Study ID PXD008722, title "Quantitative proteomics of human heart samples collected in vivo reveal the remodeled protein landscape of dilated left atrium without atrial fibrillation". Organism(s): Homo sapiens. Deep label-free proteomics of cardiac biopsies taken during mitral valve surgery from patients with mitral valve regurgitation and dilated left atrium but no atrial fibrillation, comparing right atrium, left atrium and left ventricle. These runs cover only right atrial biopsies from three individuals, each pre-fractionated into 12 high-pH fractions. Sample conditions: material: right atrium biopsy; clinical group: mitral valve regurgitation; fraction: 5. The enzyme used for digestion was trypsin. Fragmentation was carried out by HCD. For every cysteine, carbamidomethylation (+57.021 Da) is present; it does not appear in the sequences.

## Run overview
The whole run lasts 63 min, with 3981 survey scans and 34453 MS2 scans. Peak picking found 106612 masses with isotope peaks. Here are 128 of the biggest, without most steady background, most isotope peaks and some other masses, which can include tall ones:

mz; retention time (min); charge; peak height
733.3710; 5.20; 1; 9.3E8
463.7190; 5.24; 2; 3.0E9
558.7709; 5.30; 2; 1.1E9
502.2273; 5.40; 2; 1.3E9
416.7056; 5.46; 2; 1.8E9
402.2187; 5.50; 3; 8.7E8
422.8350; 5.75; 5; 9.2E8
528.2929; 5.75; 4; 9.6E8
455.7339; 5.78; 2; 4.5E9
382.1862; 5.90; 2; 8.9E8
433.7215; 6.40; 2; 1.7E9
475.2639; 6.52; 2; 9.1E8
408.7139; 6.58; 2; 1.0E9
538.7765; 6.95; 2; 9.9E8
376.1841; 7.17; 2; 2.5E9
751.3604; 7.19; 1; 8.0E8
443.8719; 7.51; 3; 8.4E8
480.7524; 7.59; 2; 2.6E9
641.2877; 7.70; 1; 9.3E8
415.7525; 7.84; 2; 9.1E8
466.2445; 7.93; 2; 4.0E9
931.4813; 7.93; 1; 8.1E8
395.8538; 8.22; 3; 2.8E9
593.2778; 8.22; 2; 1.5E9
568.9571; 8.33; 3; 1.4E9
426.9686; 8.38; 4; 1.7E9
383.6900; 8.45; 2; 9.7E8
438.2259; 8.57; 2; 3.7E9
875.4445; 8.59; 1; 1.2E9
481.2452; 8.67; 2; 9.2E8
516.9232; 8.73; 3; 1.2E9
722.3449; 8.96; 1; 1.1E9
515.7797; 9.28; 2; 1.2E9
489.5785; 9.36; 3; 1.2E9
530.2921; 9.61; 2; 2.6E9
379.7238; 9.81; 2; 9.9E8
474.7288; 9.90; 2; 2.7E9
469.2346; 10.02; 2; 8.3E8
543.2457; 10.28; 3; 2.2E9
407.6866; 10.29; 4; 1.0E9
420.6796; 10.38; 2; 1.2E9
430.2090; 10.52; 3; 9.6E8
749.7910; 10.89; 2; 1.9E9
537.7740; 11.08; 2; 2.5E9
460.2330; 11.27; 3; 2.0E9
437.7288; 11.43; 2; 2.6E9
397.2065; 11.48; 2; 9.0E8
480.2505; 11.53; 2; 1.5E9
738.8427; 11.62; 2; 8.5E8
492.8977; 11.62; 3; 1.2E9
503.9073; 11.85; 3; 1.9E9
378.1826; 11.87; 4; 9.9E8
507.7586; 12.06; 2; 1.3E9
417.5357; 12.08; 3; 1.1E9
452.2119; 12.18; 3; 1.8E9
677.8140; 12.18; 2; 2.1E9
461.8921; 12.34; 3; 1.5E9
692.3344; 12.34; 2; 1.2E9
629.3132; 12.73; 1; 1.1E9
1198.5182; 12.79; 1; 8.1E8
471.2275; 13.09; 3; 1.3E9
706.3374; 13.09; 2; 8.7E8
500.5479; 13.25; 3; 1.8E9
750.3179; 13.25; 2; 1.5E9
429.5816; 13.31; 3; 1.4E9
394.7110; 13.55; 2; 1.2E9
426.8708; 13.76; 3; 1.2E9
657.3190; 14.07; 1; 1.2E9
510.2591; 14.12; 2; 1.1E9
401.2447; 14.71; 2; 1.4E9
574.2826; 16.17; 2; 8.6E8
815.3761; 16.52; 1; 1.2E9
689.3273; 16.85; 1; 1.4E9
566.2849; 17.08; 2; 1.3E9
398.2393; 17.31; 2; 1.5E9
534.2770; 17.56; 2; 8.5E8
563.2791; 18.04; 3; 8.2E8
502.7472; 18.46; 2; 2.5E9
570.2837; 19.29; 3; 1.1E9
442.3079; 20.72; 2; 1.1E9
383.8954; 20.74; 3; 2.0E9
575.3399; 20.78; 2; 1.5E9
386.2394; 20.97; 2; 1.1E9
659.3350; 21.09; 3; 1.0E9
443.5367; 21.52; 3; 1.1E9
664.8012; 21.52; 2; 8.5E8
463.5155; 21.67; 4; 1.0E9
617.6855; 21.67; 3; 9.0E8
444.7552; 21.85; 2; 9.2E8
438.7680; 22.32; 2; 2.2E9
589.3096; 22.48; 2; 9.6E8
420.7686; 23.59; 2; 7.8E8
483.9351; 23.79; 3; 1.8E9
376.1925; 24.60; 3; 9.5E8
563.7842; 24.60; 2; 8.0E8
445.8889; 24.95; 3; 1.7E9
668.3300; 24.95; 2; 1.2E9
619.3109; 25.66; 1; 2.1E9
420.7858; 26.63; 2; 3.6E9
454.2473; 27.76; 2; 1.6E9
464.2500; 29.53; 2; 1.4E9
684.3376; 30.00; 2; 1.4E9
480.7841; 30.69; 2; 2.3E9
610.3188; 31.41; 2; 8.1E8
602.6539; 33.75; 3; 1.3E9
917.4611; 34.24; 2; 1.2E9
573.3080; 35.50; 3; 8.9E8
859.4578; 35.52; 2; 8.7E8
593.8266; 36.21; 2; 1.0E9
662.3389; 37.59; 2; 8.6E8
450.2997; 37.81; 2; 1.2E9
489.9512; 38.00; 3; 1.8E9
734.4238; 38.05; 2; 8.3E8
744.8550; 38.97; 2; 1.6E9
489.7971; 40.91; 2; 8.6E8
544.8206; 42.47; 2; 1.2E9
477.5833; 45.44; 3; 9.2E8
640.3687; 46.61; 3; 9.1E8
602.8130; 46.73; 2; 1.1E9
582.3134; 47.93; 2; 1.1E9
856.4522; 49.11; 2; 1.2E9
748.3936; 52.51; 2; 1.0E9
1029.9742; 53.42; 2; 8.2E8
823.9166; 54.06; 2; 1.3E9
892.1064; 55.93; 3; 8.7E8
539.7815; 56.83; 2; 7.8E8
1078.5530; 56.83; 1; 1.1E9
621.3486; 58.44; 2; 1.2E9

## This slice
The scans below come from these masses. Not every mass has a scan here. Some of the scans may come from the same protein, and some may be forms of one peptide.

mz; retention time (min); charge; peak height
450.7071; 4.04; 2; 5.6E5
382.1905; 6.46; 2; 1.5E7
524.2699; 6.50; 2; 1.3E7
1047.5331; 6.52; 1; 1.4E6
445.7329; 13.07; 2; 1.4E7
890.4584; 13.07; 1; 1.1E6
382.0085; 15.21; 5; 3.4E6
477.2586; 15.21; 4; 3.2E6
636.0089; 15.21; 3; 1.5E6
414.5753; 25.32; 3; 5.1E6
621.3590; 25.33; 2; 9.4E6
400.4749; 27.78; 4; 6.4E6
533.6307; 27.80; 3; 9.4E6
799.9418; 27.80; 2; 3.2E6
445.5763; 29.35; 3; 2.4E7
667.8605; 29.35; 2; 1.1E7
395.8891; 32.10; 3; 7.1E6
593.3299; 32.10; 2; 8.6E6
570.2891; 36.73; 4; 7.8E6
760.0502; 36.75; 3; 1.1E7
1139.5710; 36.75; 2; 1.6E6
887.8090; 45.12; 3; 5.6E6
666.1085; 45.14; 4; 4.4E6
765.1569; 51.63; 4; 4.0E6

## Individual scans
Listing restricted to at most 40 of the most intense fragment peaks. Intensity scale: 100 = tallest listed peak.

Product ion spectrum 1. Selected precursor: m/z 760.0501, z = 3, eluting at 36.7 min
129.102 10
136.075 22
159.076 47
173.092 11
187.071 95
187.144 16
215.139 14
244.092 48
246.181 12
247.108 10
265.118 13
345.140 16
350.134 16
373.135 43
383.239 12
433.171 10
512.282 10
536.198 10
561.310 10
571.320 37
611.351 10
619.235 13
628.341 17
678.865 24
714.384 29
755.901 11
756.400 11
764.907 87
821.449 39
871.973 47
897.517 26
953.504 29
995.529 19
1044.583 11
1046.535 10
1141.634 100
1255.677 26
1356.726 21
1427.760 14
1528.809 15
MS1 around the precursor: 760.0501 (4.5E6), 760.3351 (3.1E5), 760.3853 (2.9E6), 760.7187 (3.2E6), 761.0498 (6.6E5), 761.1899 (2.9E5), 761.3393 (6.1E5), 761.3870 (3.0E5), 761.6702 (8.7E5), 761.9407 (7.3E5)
Marked peaks:
129.102 → y1-H2O
136.075 → Y immonium
159.076 → a2
173.092 → internal TA
187.071 → b2
187.144 → internal TI-CO
215.139 → internal TI
244.092 → b3
246.181 → y2
247.108 → internal YT-H2O
265.118 → internal YT
345.140 → a4
350.134 → internal GEY
373.135 → b4
383.239 → y3
512.282 → y4
536.198 → b5
571.320 → y10(2+)
611.351 → y5
619.235 → b6-H2O
628.341 → y11(2+)
678.865 → y12(2+)
714.384 → y13(2+)
755.901 → y14-H2O(2+)
756.400 → y14-NH3(2+)
764.907 → y14(2+)
821.449 → y15(2+)
871.973 → y16(2+)
897.517 → y8
953.504 → y17(2+)
1044.583 → y9
1046.535 → y19(2+)
1141.634 → y10
1255.677 → y11
1356.726 → y12
1427.760 → y13
1528.809 → y14
Likeliest peptide: DAGEYTITATNPFGTKVEHVK
Probability: 99%

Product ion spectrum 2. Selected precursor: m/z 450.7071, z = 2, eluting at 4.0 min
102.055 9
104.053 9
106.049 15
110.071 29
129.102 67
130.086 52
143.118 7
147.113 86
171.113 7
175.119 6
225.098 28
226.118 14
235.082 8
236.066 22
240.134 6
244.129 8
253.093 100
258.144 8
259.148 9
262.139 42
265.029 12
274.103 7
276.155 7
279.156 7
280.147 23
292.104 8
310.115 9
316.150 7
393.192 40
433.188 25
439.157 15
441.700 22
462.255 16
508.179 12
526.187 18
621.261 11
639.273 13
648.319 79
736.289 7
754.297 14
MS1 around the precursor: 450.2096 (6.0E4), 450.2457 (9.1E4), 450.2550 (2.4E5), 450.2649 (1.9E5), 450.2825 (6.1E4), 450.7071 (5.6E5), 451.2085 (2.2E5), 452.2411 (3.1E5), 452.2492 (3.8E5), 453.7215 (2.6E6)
Marked peaks:
102.055 → E immonium
110.071 → H immonium
129.102 → y1-H2O
130.086 → y1-NH3
147.113 → y1
225.098 → a2
235.082 → b2-H2O
244.129 → y2-H2O
253.093 → b2
262.139 → y2
274.103 → internal GES
292.104 → b3-H2O
310.115 → b3
316.150 → y6-NH3(2+)
393.192 → y7(2+)
439.157 → b4
441.700 → precursor-H2O(2+)
462.255 → y4
508.179 → b5-H2O
526.187 → b5
621.261 → b6-H2O
639.273 → b6
648.319 → y6
736.289 → b7-H2O
754.297 → b7
Likeliest peptide: DHGESLDK
Probability: 99%

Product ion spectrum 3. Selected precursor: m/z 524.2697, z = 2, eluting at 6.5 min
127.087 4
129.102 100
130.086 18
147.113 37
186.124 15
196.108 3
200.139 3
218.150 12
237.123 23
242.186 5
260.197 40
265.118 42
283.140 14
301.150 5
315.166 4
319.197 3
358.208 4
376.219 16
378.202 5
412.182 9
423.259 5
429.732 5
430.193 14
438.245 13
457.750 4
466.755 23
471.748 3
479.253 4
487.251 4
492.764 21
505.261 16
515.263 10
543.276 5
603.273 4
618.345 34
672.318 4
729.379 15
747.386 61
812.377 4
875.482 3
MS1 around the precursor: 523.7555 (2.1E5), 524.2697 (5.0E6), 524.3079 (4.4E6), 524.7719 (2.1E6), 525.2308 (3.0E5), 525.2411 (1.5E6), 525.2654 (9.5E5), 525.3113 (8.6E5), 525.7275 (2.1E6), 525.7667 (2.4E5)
Marked peaks:
129.102 → y1-H2O
130.086 → y1-NH3
147.113 → y1
186.124 → internal GK
200.139 → y2-H2O
218.150 → y2
283.140 → b3-H2O
301.150 → b3
315.166 → internal GKE
319.197 → y3
358.208 → y4-H2O
376.219 → y4
412.182 → b4-H2O
429.732 → y8-NH3(2+)
430.193 → b4
438.245 → y8(2+)
457.750 → y9-H2O(2+)
466.755 → y9(2+)
487.251 → y5-H2O
505.261 → y5
515.263 → precursor-H2O(2+)
543.276 → b5
618.345 → y6
672.318 → b6
729.379 → y7-H2O
747.386 → y7
812.377 → b8-H2O
875.482 → y8
Likeliest peptide: DGKELEGTAK
Probability: 99%

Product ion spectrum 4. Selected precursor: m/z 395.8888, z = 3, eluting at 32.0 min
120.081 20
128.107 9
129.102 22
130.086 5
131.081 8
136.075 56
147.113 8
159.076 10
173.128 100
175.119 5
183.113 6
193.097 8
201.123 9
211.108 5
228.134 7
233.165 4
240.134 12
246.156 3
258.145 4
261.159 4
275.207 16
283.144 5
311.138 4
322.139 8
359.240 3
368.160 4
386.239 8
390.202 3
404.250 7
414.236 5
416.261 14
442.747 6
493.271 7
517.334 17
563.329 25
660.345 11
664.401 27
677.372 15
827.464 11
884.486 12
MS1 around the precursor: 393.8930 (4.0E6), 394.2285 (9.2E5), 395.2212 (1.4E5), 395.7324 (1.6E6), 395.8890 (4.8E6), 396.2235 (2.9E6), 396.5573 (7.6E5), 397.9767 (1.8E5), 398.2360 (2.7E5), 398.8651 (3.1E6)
Marked peaks:
120.081 → F immonium
129.102 → y1-H2O
130.086 → y1-NH3
131.081 → internal TG-CO
136.075 → Y immonium
147.113 → y1
159.076 → internal TG
173.128 → a2
183.113 → b2-H2O
201.123 → b2
233.165 → internal FL-CO
240.134 → internal EK-H2O
258.145 → internal EK
261.159 → internal FL
275.207 → y2
283.144 → internal YF-CO
311.138 → internal YF
322.139 → internal TGY
368.160 → internal GYF
386.239 → y3-H2O
390.202 → internal FLE
404.250 → y3
414.236 → y6(2+)
442.747 → y7(2+)
493.271 → y8(2+)
517.334 → y4
664.401 → y5
827.464 → y6
884.486 → y7
Likeliest peptide: SITGYFLEKK
Probability: 99%

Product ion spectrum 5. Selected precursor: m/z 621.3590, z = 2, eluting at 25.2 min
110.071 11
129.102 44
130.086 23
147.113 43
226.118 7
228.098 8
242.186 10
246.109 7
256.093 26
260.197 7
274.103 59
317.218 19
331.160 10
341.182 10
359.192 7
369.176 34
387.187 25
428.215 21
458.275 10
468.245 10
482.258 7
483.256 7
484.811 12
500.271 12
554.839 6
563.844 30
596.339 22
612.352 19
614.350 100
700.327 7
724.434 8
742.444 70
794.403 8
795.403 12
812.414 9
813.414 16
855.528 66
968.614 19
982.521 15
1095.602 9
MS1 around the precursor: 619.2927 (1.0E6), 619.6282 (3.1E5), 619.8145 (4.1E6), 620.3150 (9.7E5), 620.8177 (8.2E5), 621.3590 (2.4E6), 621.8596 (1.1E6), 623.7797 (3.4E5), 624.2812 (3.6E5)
Marked peaks:
129.102 → y1-H2O
130.086 → y1-NH3
147.113 → y1
242.186 → y2-H2O
246.109 → a3
256.093 → b3-H2O
260.197 → y2
274.103 → b3
317.218 → y3
359.192 → a4
369.176 → b4-H2O
387.187 → b4
468.245 → internal PAEGI
482.258 → b5-H2O
484.811 → y9(2+)
500.271 → b5
554.839 → y11-H2O(2+)
563.844 → y11(2+)
596.339 → y6-H2O
612.352 → precursor-H2O(2+)
614.350 → y6
724.434 → y7-H2O
742.444 → y7
855.528 → y8
968.614 → y9
982.521 → b10
1095.602 → b11
Likeliest peptide: DGTLLKPAEGIK
Probability: 99%

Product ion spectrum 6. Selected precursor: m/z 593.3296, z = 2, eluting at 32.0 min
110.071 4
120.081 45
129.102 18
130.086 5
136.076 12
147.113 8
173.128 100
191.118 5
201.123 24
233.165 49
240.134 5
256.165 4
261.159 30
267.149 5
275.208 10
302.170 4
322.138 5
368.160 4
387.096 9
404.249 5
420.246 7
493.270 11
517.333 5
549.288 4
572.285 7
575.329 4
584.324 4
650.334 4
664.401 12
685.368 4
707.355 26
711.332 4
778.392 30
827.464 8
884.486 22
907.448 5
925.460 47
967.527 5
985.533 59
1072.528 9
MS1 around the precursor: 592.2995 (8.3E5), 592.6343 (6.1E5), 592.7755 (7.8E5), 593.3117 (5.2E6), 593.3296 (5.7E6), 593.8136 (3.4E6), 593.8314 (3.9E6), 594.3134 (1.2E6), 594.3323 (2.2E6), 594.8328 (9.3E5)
Same neutral mass as scan 4, in a different charge state and at about the same time. Shared peaks include scan 4's y1, y2, y3, y4, y5, y6, y7 and y8(2+).
Marked peaks:
120.081 → F immonium
129.102 → y1-H2O
130.086 → y1-NH3
136.076 → Y immonium
147.113 → y1
173.128 → a2
201.123 → b2
275.208 → y2
302.170 → b3
322.138 → internal TGY
368.160 → internal GYF
404.249 → y3
493.270 → y8(2+)
517.333 → y4
584.324 → precursor-H2O(2+)
664.401 → y5
827.464 → y6
884.486 → y7
967.527 → y8-H2O
985.533 → y8
Likeliest peptide: SITGYFLEKK
Probability: 99%
Probably mixed in: IFFAGTETATK [z=2] - b2 261.159, y4 420.246, y5 549.288, y6 650.334, y7 707.355, y8 778.392, y9 925.460, y10 1072.528

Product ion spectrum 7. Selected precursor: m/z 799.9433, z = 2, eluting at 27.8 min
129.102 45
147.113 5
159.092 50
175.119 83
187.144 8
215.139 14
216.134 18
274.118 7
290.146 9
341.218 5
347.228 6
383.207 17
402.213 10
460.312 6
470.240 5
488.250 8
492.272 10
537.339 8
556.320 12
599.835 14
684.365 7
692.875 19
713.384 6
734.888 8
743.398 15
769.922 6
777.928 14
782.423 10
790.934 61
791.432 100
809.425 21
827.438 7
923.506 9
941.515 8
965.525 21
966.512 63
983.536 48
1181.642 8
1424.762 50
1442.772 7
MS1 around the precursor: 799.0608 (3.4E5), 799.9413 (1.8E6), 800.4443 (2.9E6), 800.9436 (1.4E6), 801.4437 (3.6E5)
Marked peaks:
159.092 → W immonium
175.119 → y1
187.144 → a2
215.139 → b2
216.134 → internal SK
274.118 → internal WS
290.146 → y2
383.207 → b3-H2O
402.213 → internal WSK
470.240 → b4-H2O
488.250 → b4
492.272 → y8(2+)
556.320 → y9(2+)
599.835 → y10(2+)
684.365 → y11-NH3(2+)
692.875 → y11(2+)
734.888 → y12-NH3(2+)
743.398 → y12(2+)
790.934 → precursor-H2O(2+)
791.432 → precursor-NH3(2+)
809.425 → b7-H2O
827.438 → b7
965.525 → y8-H2O
966.512 → y8-NH3
983.536 → y8
1181.642 → y10-NH3
1424.762 → b12
Likeliest peptide: ITWSKPNVNLRDR
Probability: 99%

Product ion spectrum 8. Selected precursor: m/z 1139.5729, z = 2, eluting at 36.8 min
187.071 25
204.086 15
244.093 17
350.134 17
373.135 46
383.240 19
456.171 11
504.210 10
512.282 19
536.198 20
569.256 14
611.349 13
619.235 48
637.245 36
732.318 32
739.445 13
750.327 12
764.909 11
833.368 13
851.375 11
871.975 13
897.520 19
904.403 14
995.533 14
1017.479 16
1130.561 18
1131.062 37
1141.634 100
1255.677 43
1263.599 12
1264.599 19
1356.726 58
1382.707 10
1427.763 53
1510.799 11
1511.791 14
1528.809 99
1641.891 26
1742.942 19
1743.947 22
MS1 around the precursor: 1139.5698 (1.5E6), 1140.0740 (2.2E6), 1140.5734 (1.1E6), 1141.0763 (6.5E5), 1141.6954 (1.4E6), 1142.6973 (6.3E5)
Same neutral mass as scan 1, in a different charge state and at about the same time. Shared peaks include that scan's y8, y10, y11, y12, y13, y14, y14(2+) and y16(2+).
Marked peaks:
187.071 → b2
244.093 → b3
350.134 → internal GEY
373.135 → b4
383.240 → y3
512.282 → y4
536.198 → b5
611.349 → y5
619.235 → b6-H2O
637.245 → b6
732.318 → b7-H2O
739.445 → y6
750.327 → b7
764.909 → y14(2+)
833.368 → b8-H2O
851.375 → b8
871.975 → y16(2+)
897.520 → y8
904.403 → b9-H2O
1130.561 → precursor-H2O(2+)
1131.062 → precursor-NH3(2+)
1141.634 → y10
1255.677 → y11
1356.726 → y12
1427.763 → y13
1510.799 → y14-H2O
1511.791 → y14-NH3
1528.809 → y14
1641.891 → y15
1742.942 → y16
1743.947 → y16 isotope
Likeliest peptide: DAGEYTITATNPFGTKVEHVK
Probability: 99%

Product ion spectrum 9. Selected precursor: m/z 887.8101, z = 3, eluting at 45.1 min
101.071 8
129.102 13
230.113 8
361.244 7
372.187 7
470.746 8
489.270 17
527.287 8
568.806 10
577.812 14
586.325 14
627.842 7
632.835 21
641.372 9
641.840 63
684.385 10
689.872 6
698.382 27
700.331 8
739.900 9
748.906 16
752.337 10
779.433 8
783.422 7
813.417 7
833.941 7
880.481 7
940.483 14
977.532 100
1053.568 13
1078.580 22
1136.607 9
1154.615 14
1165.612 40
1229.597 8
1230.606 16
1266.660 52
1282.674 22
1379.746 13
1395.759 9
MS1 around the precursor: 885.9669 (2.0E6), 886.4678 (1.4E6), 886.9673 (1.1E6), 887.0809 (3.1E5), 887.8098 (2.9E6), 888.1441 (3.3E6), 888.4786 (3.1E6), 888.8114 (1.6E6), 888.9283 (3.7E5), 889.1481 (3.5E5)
Marked peaks:
101.071 → a2
129.102 → y1-H2O
230.113 → internal TQ
361.244 → y3
372.187 → b4
470.746 → b9(2+)
489.270 → y9(2+)
527.287 → b10(2+)
568.806 → b11-H2O(2+)
577.812 → b11(2+)
632.835 → b12-H2O(2+)
641.372 → b6
641.840 → b12(2+)
689.872 → b13-NH3(2+)
698.382 → b13(2+)
739.900 → b14-H2O(2+)
748.906 → b14(2+)
779.433 → y7
783.422 → b15-H2O(2+)
833.941 → b16-H2O(2+)
880.481 → y8
940.483 → b9
977.532 → y9
1053.568 → b10
1078.580 → y10
1136.607 → b11-H2O
1154.615 → b11
1165.612 → y11
1266.660 → y12
1282.674 → b12
1379.746 → y13
1395.759 → b13
Likeliest peptide: AGKDIRPSDITQITSTPTSSMLTIK
Probability: 99%

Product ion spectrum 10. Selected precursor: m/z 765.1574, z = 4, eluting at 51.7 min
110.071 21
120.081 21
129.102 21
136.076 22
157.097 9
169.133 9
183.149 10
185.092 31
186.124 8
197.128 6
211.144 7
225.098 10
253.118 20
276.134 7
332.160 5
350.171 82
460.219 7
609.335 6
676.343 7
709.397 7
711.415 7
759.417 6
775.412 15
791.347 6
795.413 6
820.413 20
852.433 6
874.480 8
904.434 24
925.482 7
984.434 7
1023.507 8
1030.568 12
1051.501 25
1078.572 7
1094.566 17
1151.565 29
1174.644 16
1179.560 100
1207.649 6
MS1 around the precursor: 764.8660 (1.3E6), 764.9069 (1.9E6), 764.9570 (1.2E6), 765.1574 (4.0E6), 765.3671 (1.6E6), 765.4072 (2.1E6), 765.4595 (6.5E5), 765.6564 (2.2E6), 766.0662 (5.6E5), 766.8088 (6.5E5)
Marked peaks:
110.071 → H immonium
129.102 → y1-H2O
136.076 → Y immonium
225.098 → b2
609.335 → b6
676.343 → y5
709.397 → y12(2+)
711.415 → y6-CH4SO
775.412 → y6
795.413 → b7
820.413 → b16(2+)
852.433 → b8
874.480 → y7
925.482 → b18(2+)
1030.568 → y9-CH4SO
1094.566 → y9
1207.649 → y10
Likeliest peptide: HSITLGWGKPVYDGGAPIIGYVVEM[Oxidation]RPK as its M+1 isotope
Probability: 85%

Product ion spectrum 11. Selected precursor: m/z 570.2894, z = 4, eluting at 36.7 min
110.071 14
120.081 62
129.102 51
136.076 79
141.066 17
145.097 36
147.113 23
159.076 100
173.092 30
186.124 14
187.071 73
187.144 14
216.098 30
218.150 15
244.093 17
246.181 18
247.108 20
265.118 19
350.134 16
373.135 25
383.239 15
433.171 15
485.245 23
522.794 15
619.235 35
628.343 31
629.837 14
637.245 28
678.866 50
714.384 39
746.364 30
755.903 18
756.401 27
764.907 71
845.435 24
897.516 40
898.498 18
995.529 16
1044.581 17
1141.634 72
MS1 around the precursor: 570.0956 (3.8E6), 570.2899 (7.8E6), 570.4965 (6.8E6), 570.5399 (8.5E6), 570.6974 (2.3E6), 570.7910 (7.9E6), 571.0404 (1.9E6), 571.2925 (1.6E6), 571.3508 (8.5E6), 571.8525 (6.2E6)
The same neutral mass as scan 1, in a different charge state and at about the same time. The peaks in common include scan 1's y3, y8, y9, y10, y11(2+), y12(2+), y13(2+) and y14(2+).
Marked peaks:
110.071 → H immonium
120.081 → F immonium
129.102 → y1-H2O
136.076 → Y immonium
145.097 → internal TA-CO
147.113 → y1
159.076 → a2
173.092 → internal TA
187.071 → b2
216.098 → a3
244.093 → b3
246.181 → y2
247.108 → internal YT-H2O
265.118 → internal YT
350.134 → internal GEY
373.135 → b4
383.239 → y3
522.794 → y9(2+)
619.235 → b6-H2O
628.343 → y11(2+)
637.245 → b6
678.866 → y12(2+)
714.384 → y13(2+)
755.903 → y14-H2O(2+)
756.401 → y14-NH3(2+)
764.907 → y14(2+)
897.516 → y8
1044.581 → y9
1141.634 → y10
Likeliest peptide: DAGEYTITATNPFGTKVEHVK
Probability: 99%

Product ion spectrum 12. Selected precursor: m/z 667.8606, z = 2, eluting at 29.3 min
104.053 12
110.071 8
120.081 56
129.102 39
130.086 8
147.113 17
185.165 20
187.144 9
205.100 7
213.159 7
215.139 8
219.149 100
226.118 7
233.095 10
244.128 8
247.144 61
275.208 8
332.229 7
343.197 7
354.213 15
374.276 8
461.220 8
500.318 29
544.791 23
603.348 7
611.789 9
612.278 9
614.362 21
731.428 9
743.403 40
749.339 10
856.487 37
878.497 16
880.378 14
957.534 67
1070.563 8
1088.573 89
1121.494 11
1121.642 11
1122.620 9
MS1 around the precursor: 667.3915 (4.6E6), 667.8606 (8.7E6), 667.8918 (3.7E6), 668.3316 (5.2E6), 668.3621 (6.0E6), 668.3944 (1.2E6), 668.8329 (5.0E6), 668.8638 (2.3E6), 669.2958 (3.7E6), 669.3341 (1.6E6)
Marked peaks:
104.053 → M immonium
120.081 → F immonium
129.102 → y1-H2O
130.086 → y1-NH3
147.113 → y1
187.144 → internal TI-CO
205.100 → internal MT-CO
215.139 → internal TI
219.149 → a2
226.118 → internal PAG
233.095 → internal MT
247.144 → b2
275.208 → y2
332.229 → y3
354.213 → internal PAGK
461.220 → b4-H2O
500.318 → y5
544.791 → y10(2+)
614.362 → y6
743.403 → y7
856.487 → y8
957.534 → y9
1070.563 → y10-H2O
1088.573 → y10
Likeliest peptide: FVMTIENPAGKK
Probability: 99%
Probably mixed in: LVDKFLEDVKK [z=2] - b2 213.159, y3 374.276, b5 603.348, y6 731.428, y7 878.497

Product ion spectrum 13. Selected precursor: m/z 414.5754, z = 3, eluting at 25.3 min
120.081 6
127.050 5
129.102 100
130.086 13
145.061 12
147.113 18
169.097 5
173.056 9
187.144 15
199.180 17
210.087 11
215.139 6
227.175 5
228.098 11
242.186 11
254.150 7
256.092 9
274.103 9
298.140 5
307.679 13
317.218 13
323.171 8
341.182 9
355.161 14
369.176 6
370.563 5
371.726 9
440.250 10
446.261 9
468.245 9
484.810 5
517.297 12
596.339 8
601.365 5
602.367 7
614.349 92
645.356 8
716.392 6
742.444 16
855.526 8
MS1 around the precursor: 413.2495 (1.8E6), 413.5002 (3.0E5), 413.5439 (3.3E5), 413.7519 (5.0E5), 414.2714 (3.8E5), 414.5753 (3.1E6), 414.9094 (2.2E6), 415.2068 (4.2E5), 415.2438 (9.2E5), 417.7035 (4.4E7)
Same neutral mass as scan 5, in a different charge state and at about the same time. Recurring here: scan 5's b3, y1, y3, y6, y7, y8 and y9(2+).
Marked peaks:
129.102 → y1-H2O
130.086 → y1-NH3
145.061 → a2
147.113 → y1
169.097 → internal PA
173.056 → b2
187.144 → internal TL-CO
199.180 → internal LL-CO
215.139 → internal TL
227.175 → internal LL
242.186 → y2-H2O
256.092 → b3-H2O
274.103 → b3
298.140 → internal PAE
307.679 → y6(2+)
317.218 → y3
355.161 → internal PAEG
369.176 → b4-H2O
371.726 → y7(2+)
446.261 → y4
468.245 → internal PAEGI
484.810 → y9(2+)
517.297 → y5
596.339 → y6-H2O
614.349 → y6
742.444 → y7
855.526 → y8
Likeliest peptide: DGTLLKPAEGIK
Probability: 99%

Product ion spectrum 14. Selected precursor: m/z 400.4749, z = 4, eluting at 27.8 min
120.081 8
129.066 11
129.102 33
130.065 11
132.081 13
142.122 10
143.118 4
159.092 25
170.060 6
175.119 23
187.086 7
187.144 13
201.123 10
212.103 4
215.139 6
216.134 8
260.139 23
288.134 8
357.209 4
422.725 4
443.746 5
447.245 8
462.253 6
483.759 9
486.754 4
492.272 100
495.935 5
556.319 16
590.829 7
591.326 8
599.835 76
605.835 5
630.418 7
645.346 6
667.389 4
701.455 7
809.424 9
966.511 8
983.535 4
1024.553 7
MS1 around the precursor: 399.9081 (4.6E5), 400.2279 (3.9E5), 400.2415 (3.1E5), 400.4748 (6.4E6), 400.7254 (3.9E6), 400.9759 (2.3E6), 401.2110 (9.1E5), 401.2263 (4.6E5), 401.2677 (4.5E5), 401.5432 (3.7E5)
The same neutral mass as scan 7, at another charge and at about the same time. Recurring here: scan 7's b2, y1, y8, y8(2+), y9(2+) and y10(2+).
Marked peaks:
159.092 → W immonium
175.119 → y1
187.144 → a2
212.103 → internal PN
215.139 → b2
216.134 → internal SK
260.139 → internal TW-CO
288.134 → internal TW
443.746 → y7(2+)
462.253 → y11(3+)
483.759 → y8-NH3(2+)
492.272 → y8(2+)
495.935 → y12(3+)
556.319 → y9(2+)
590.829 → y10-H2O(2+)
591.326 → y10-NH3(2+)
599.835 → y10(2+)
809.424 → b7-H2O
966.511 → y8-NH3
983.535 → y8
Likeliest peptide: ITWSKPNVNLRDR
Probability: 99%

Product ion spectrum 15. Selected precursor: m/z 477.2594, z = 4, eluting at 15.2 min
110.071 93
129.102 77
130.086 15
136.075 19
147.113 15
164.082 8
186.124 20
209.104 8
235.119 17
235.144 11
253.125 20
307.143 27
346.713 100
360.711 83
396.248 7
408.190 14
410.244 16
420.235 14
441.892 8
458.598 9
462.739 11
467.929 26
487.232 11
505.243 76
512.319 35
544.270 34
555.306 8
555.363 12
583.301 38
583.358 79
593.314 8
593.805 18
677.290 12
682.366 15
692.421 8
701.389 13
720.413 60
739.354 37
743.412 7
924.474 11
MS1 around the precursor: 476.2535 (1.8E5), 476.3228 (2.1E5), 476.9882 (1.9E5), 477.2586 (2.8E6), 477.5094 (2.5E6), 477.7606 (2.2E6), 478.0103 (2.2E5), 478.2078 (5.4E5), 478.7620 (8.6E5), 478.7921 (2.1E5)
Marked peaks:
110.071 → H immonium
129.102 → y1-H2O
130.086 → y1-NH3
136.075 → Y immonium
147.113 → y1
186.124 → internal GK
209.104 → internal AH
235.119 → internal PH
253.125 → y4(2+)
307.143 → y2
360.711 → b6(2+)
408.190 → y3
410.244 → b7(2+)
420.235 → internal GKPH
441.892 → y11(3+)
462.739 → y8(2+)
467.929 → b12(3+)
487.232 → y4-H2O
505.243 → y4
512.319 → b4
544.270 → y9(2+)
555.363 → a5
583.358 → b5
593.805 → y10(2+)
692.421 → a6
701.389 → b12(2+)
720.413 → b6
739.354 → y6
924.474 → y8
Likeliest peptide: LRIEAHVYGKPHPTCK
Probability: 99%

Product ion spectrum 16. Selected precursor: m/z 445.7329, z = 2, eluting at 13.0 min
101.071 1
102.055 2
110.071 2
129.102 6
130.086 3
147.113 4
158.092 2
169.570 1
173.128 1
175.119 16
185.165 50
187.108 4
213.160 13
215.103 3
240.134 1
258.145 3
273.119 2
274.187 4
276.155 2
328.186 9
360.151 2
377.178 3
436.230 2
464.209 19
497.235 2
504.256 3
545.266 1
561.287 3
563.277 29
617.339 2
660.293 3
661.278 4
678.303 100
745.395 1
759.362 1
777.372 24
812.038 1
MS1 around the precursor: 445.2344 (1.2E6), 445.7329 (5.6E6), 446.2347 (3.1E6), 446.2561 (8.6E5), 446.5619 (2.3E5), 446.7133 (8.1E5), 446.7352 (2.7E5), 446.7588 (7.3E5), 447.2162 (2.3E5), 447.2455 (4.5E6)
Marked peaks:
158.092 → y1-NH3
175.119 → y1
185.165 → a2
187.108 → internal VS
213.160 → b2
215.103 → internal VD
273.119 → y2-NH3
328.186 → b3
360.151 → y3-NH3
377.178 → y3
464.209 → y4
545.266 → y5-H2O
563.277 → y5
660.293 → y6-H2O
661.278 → y6-NH3
678.303 → y6
759.362 → y7-H2O
777.372 → y7
Likeliest peptide: IVDVSSDR
Probability: 99%

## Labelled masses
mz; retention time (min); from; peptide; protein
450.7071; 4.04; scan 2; DHGESLDK; TTN
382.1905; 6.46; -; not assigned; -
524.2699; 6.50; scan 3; DGKELEGTAK; TTN
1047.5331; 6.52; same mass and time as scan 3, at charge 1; DGKELEGTAK; TTN
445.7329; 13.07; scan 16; IVDVSSDR; TTN
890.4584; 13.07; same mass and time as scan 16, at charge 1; IVDVSSDR; TTN
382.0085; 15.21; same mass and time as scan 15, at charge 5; LRIEAHVYGKPHPTCK; TTN
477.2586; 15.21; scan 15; LRIEAHVYGKPHPTCK; TTN
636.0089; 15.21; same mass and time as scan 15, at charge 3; LRIEAHVYGKPHPTCK; TTN
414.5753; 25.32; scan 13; DGTLLKPAEGIK; TTN
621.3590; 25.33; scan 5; DGTLLKPAEGIK; TTN
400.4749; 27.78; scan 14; ITWSKPNVNLRDR; TTN
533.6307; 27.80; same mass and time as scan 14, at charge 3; ITWSKPNVNLRDR; TTN
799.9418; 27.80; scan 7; ITWSKPNVNLRDR; TTN
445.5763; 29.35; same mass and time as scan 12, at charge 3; FVMTIENPAGKK; TTN
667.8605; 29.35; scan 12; FVMTIENPAGKK; TTN
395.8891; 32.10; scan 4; SITGYFLEKK; TTN
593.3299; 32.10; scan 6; SITGYFLEKK; TTN
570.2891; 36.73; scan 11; DAGEYTITATNPFGTKVEHVK; TTN
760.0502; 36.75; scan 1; DAGEYTITATNPFGTKVEHVK; TTN
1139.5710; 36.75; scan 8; DAGEYTITATNPFGTKVEHVK; TTN
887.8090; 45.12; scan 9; AGKDIRPSDITQITSTPTSSMLTIK; TTN
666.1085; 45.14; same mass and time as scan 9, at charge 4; AGKDIRPSDITQITSTPTSSMLTIK; TTN
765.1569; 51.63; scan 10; HSITLGWGKPVYDGGAPIIGYVVEM[Oxidation]RPK as its M+1 isotope; TTN

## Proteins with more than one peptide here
- Scans 1, 2, 3, 4, 5, 6, 7, 8, 9, 10, 11, 12, 13, 14, 15 and 16: 11 peptides of Titin (TTN, Q8WZ42). These scans cover residues 19232-19239, 19353-19362, 19438-19465, 19843-19858, 20259-20270, 20652-20664, 21343-21367, 21373-21393, 21772-21783, 22425-22434 and 22824-22831 of its 34350 residues.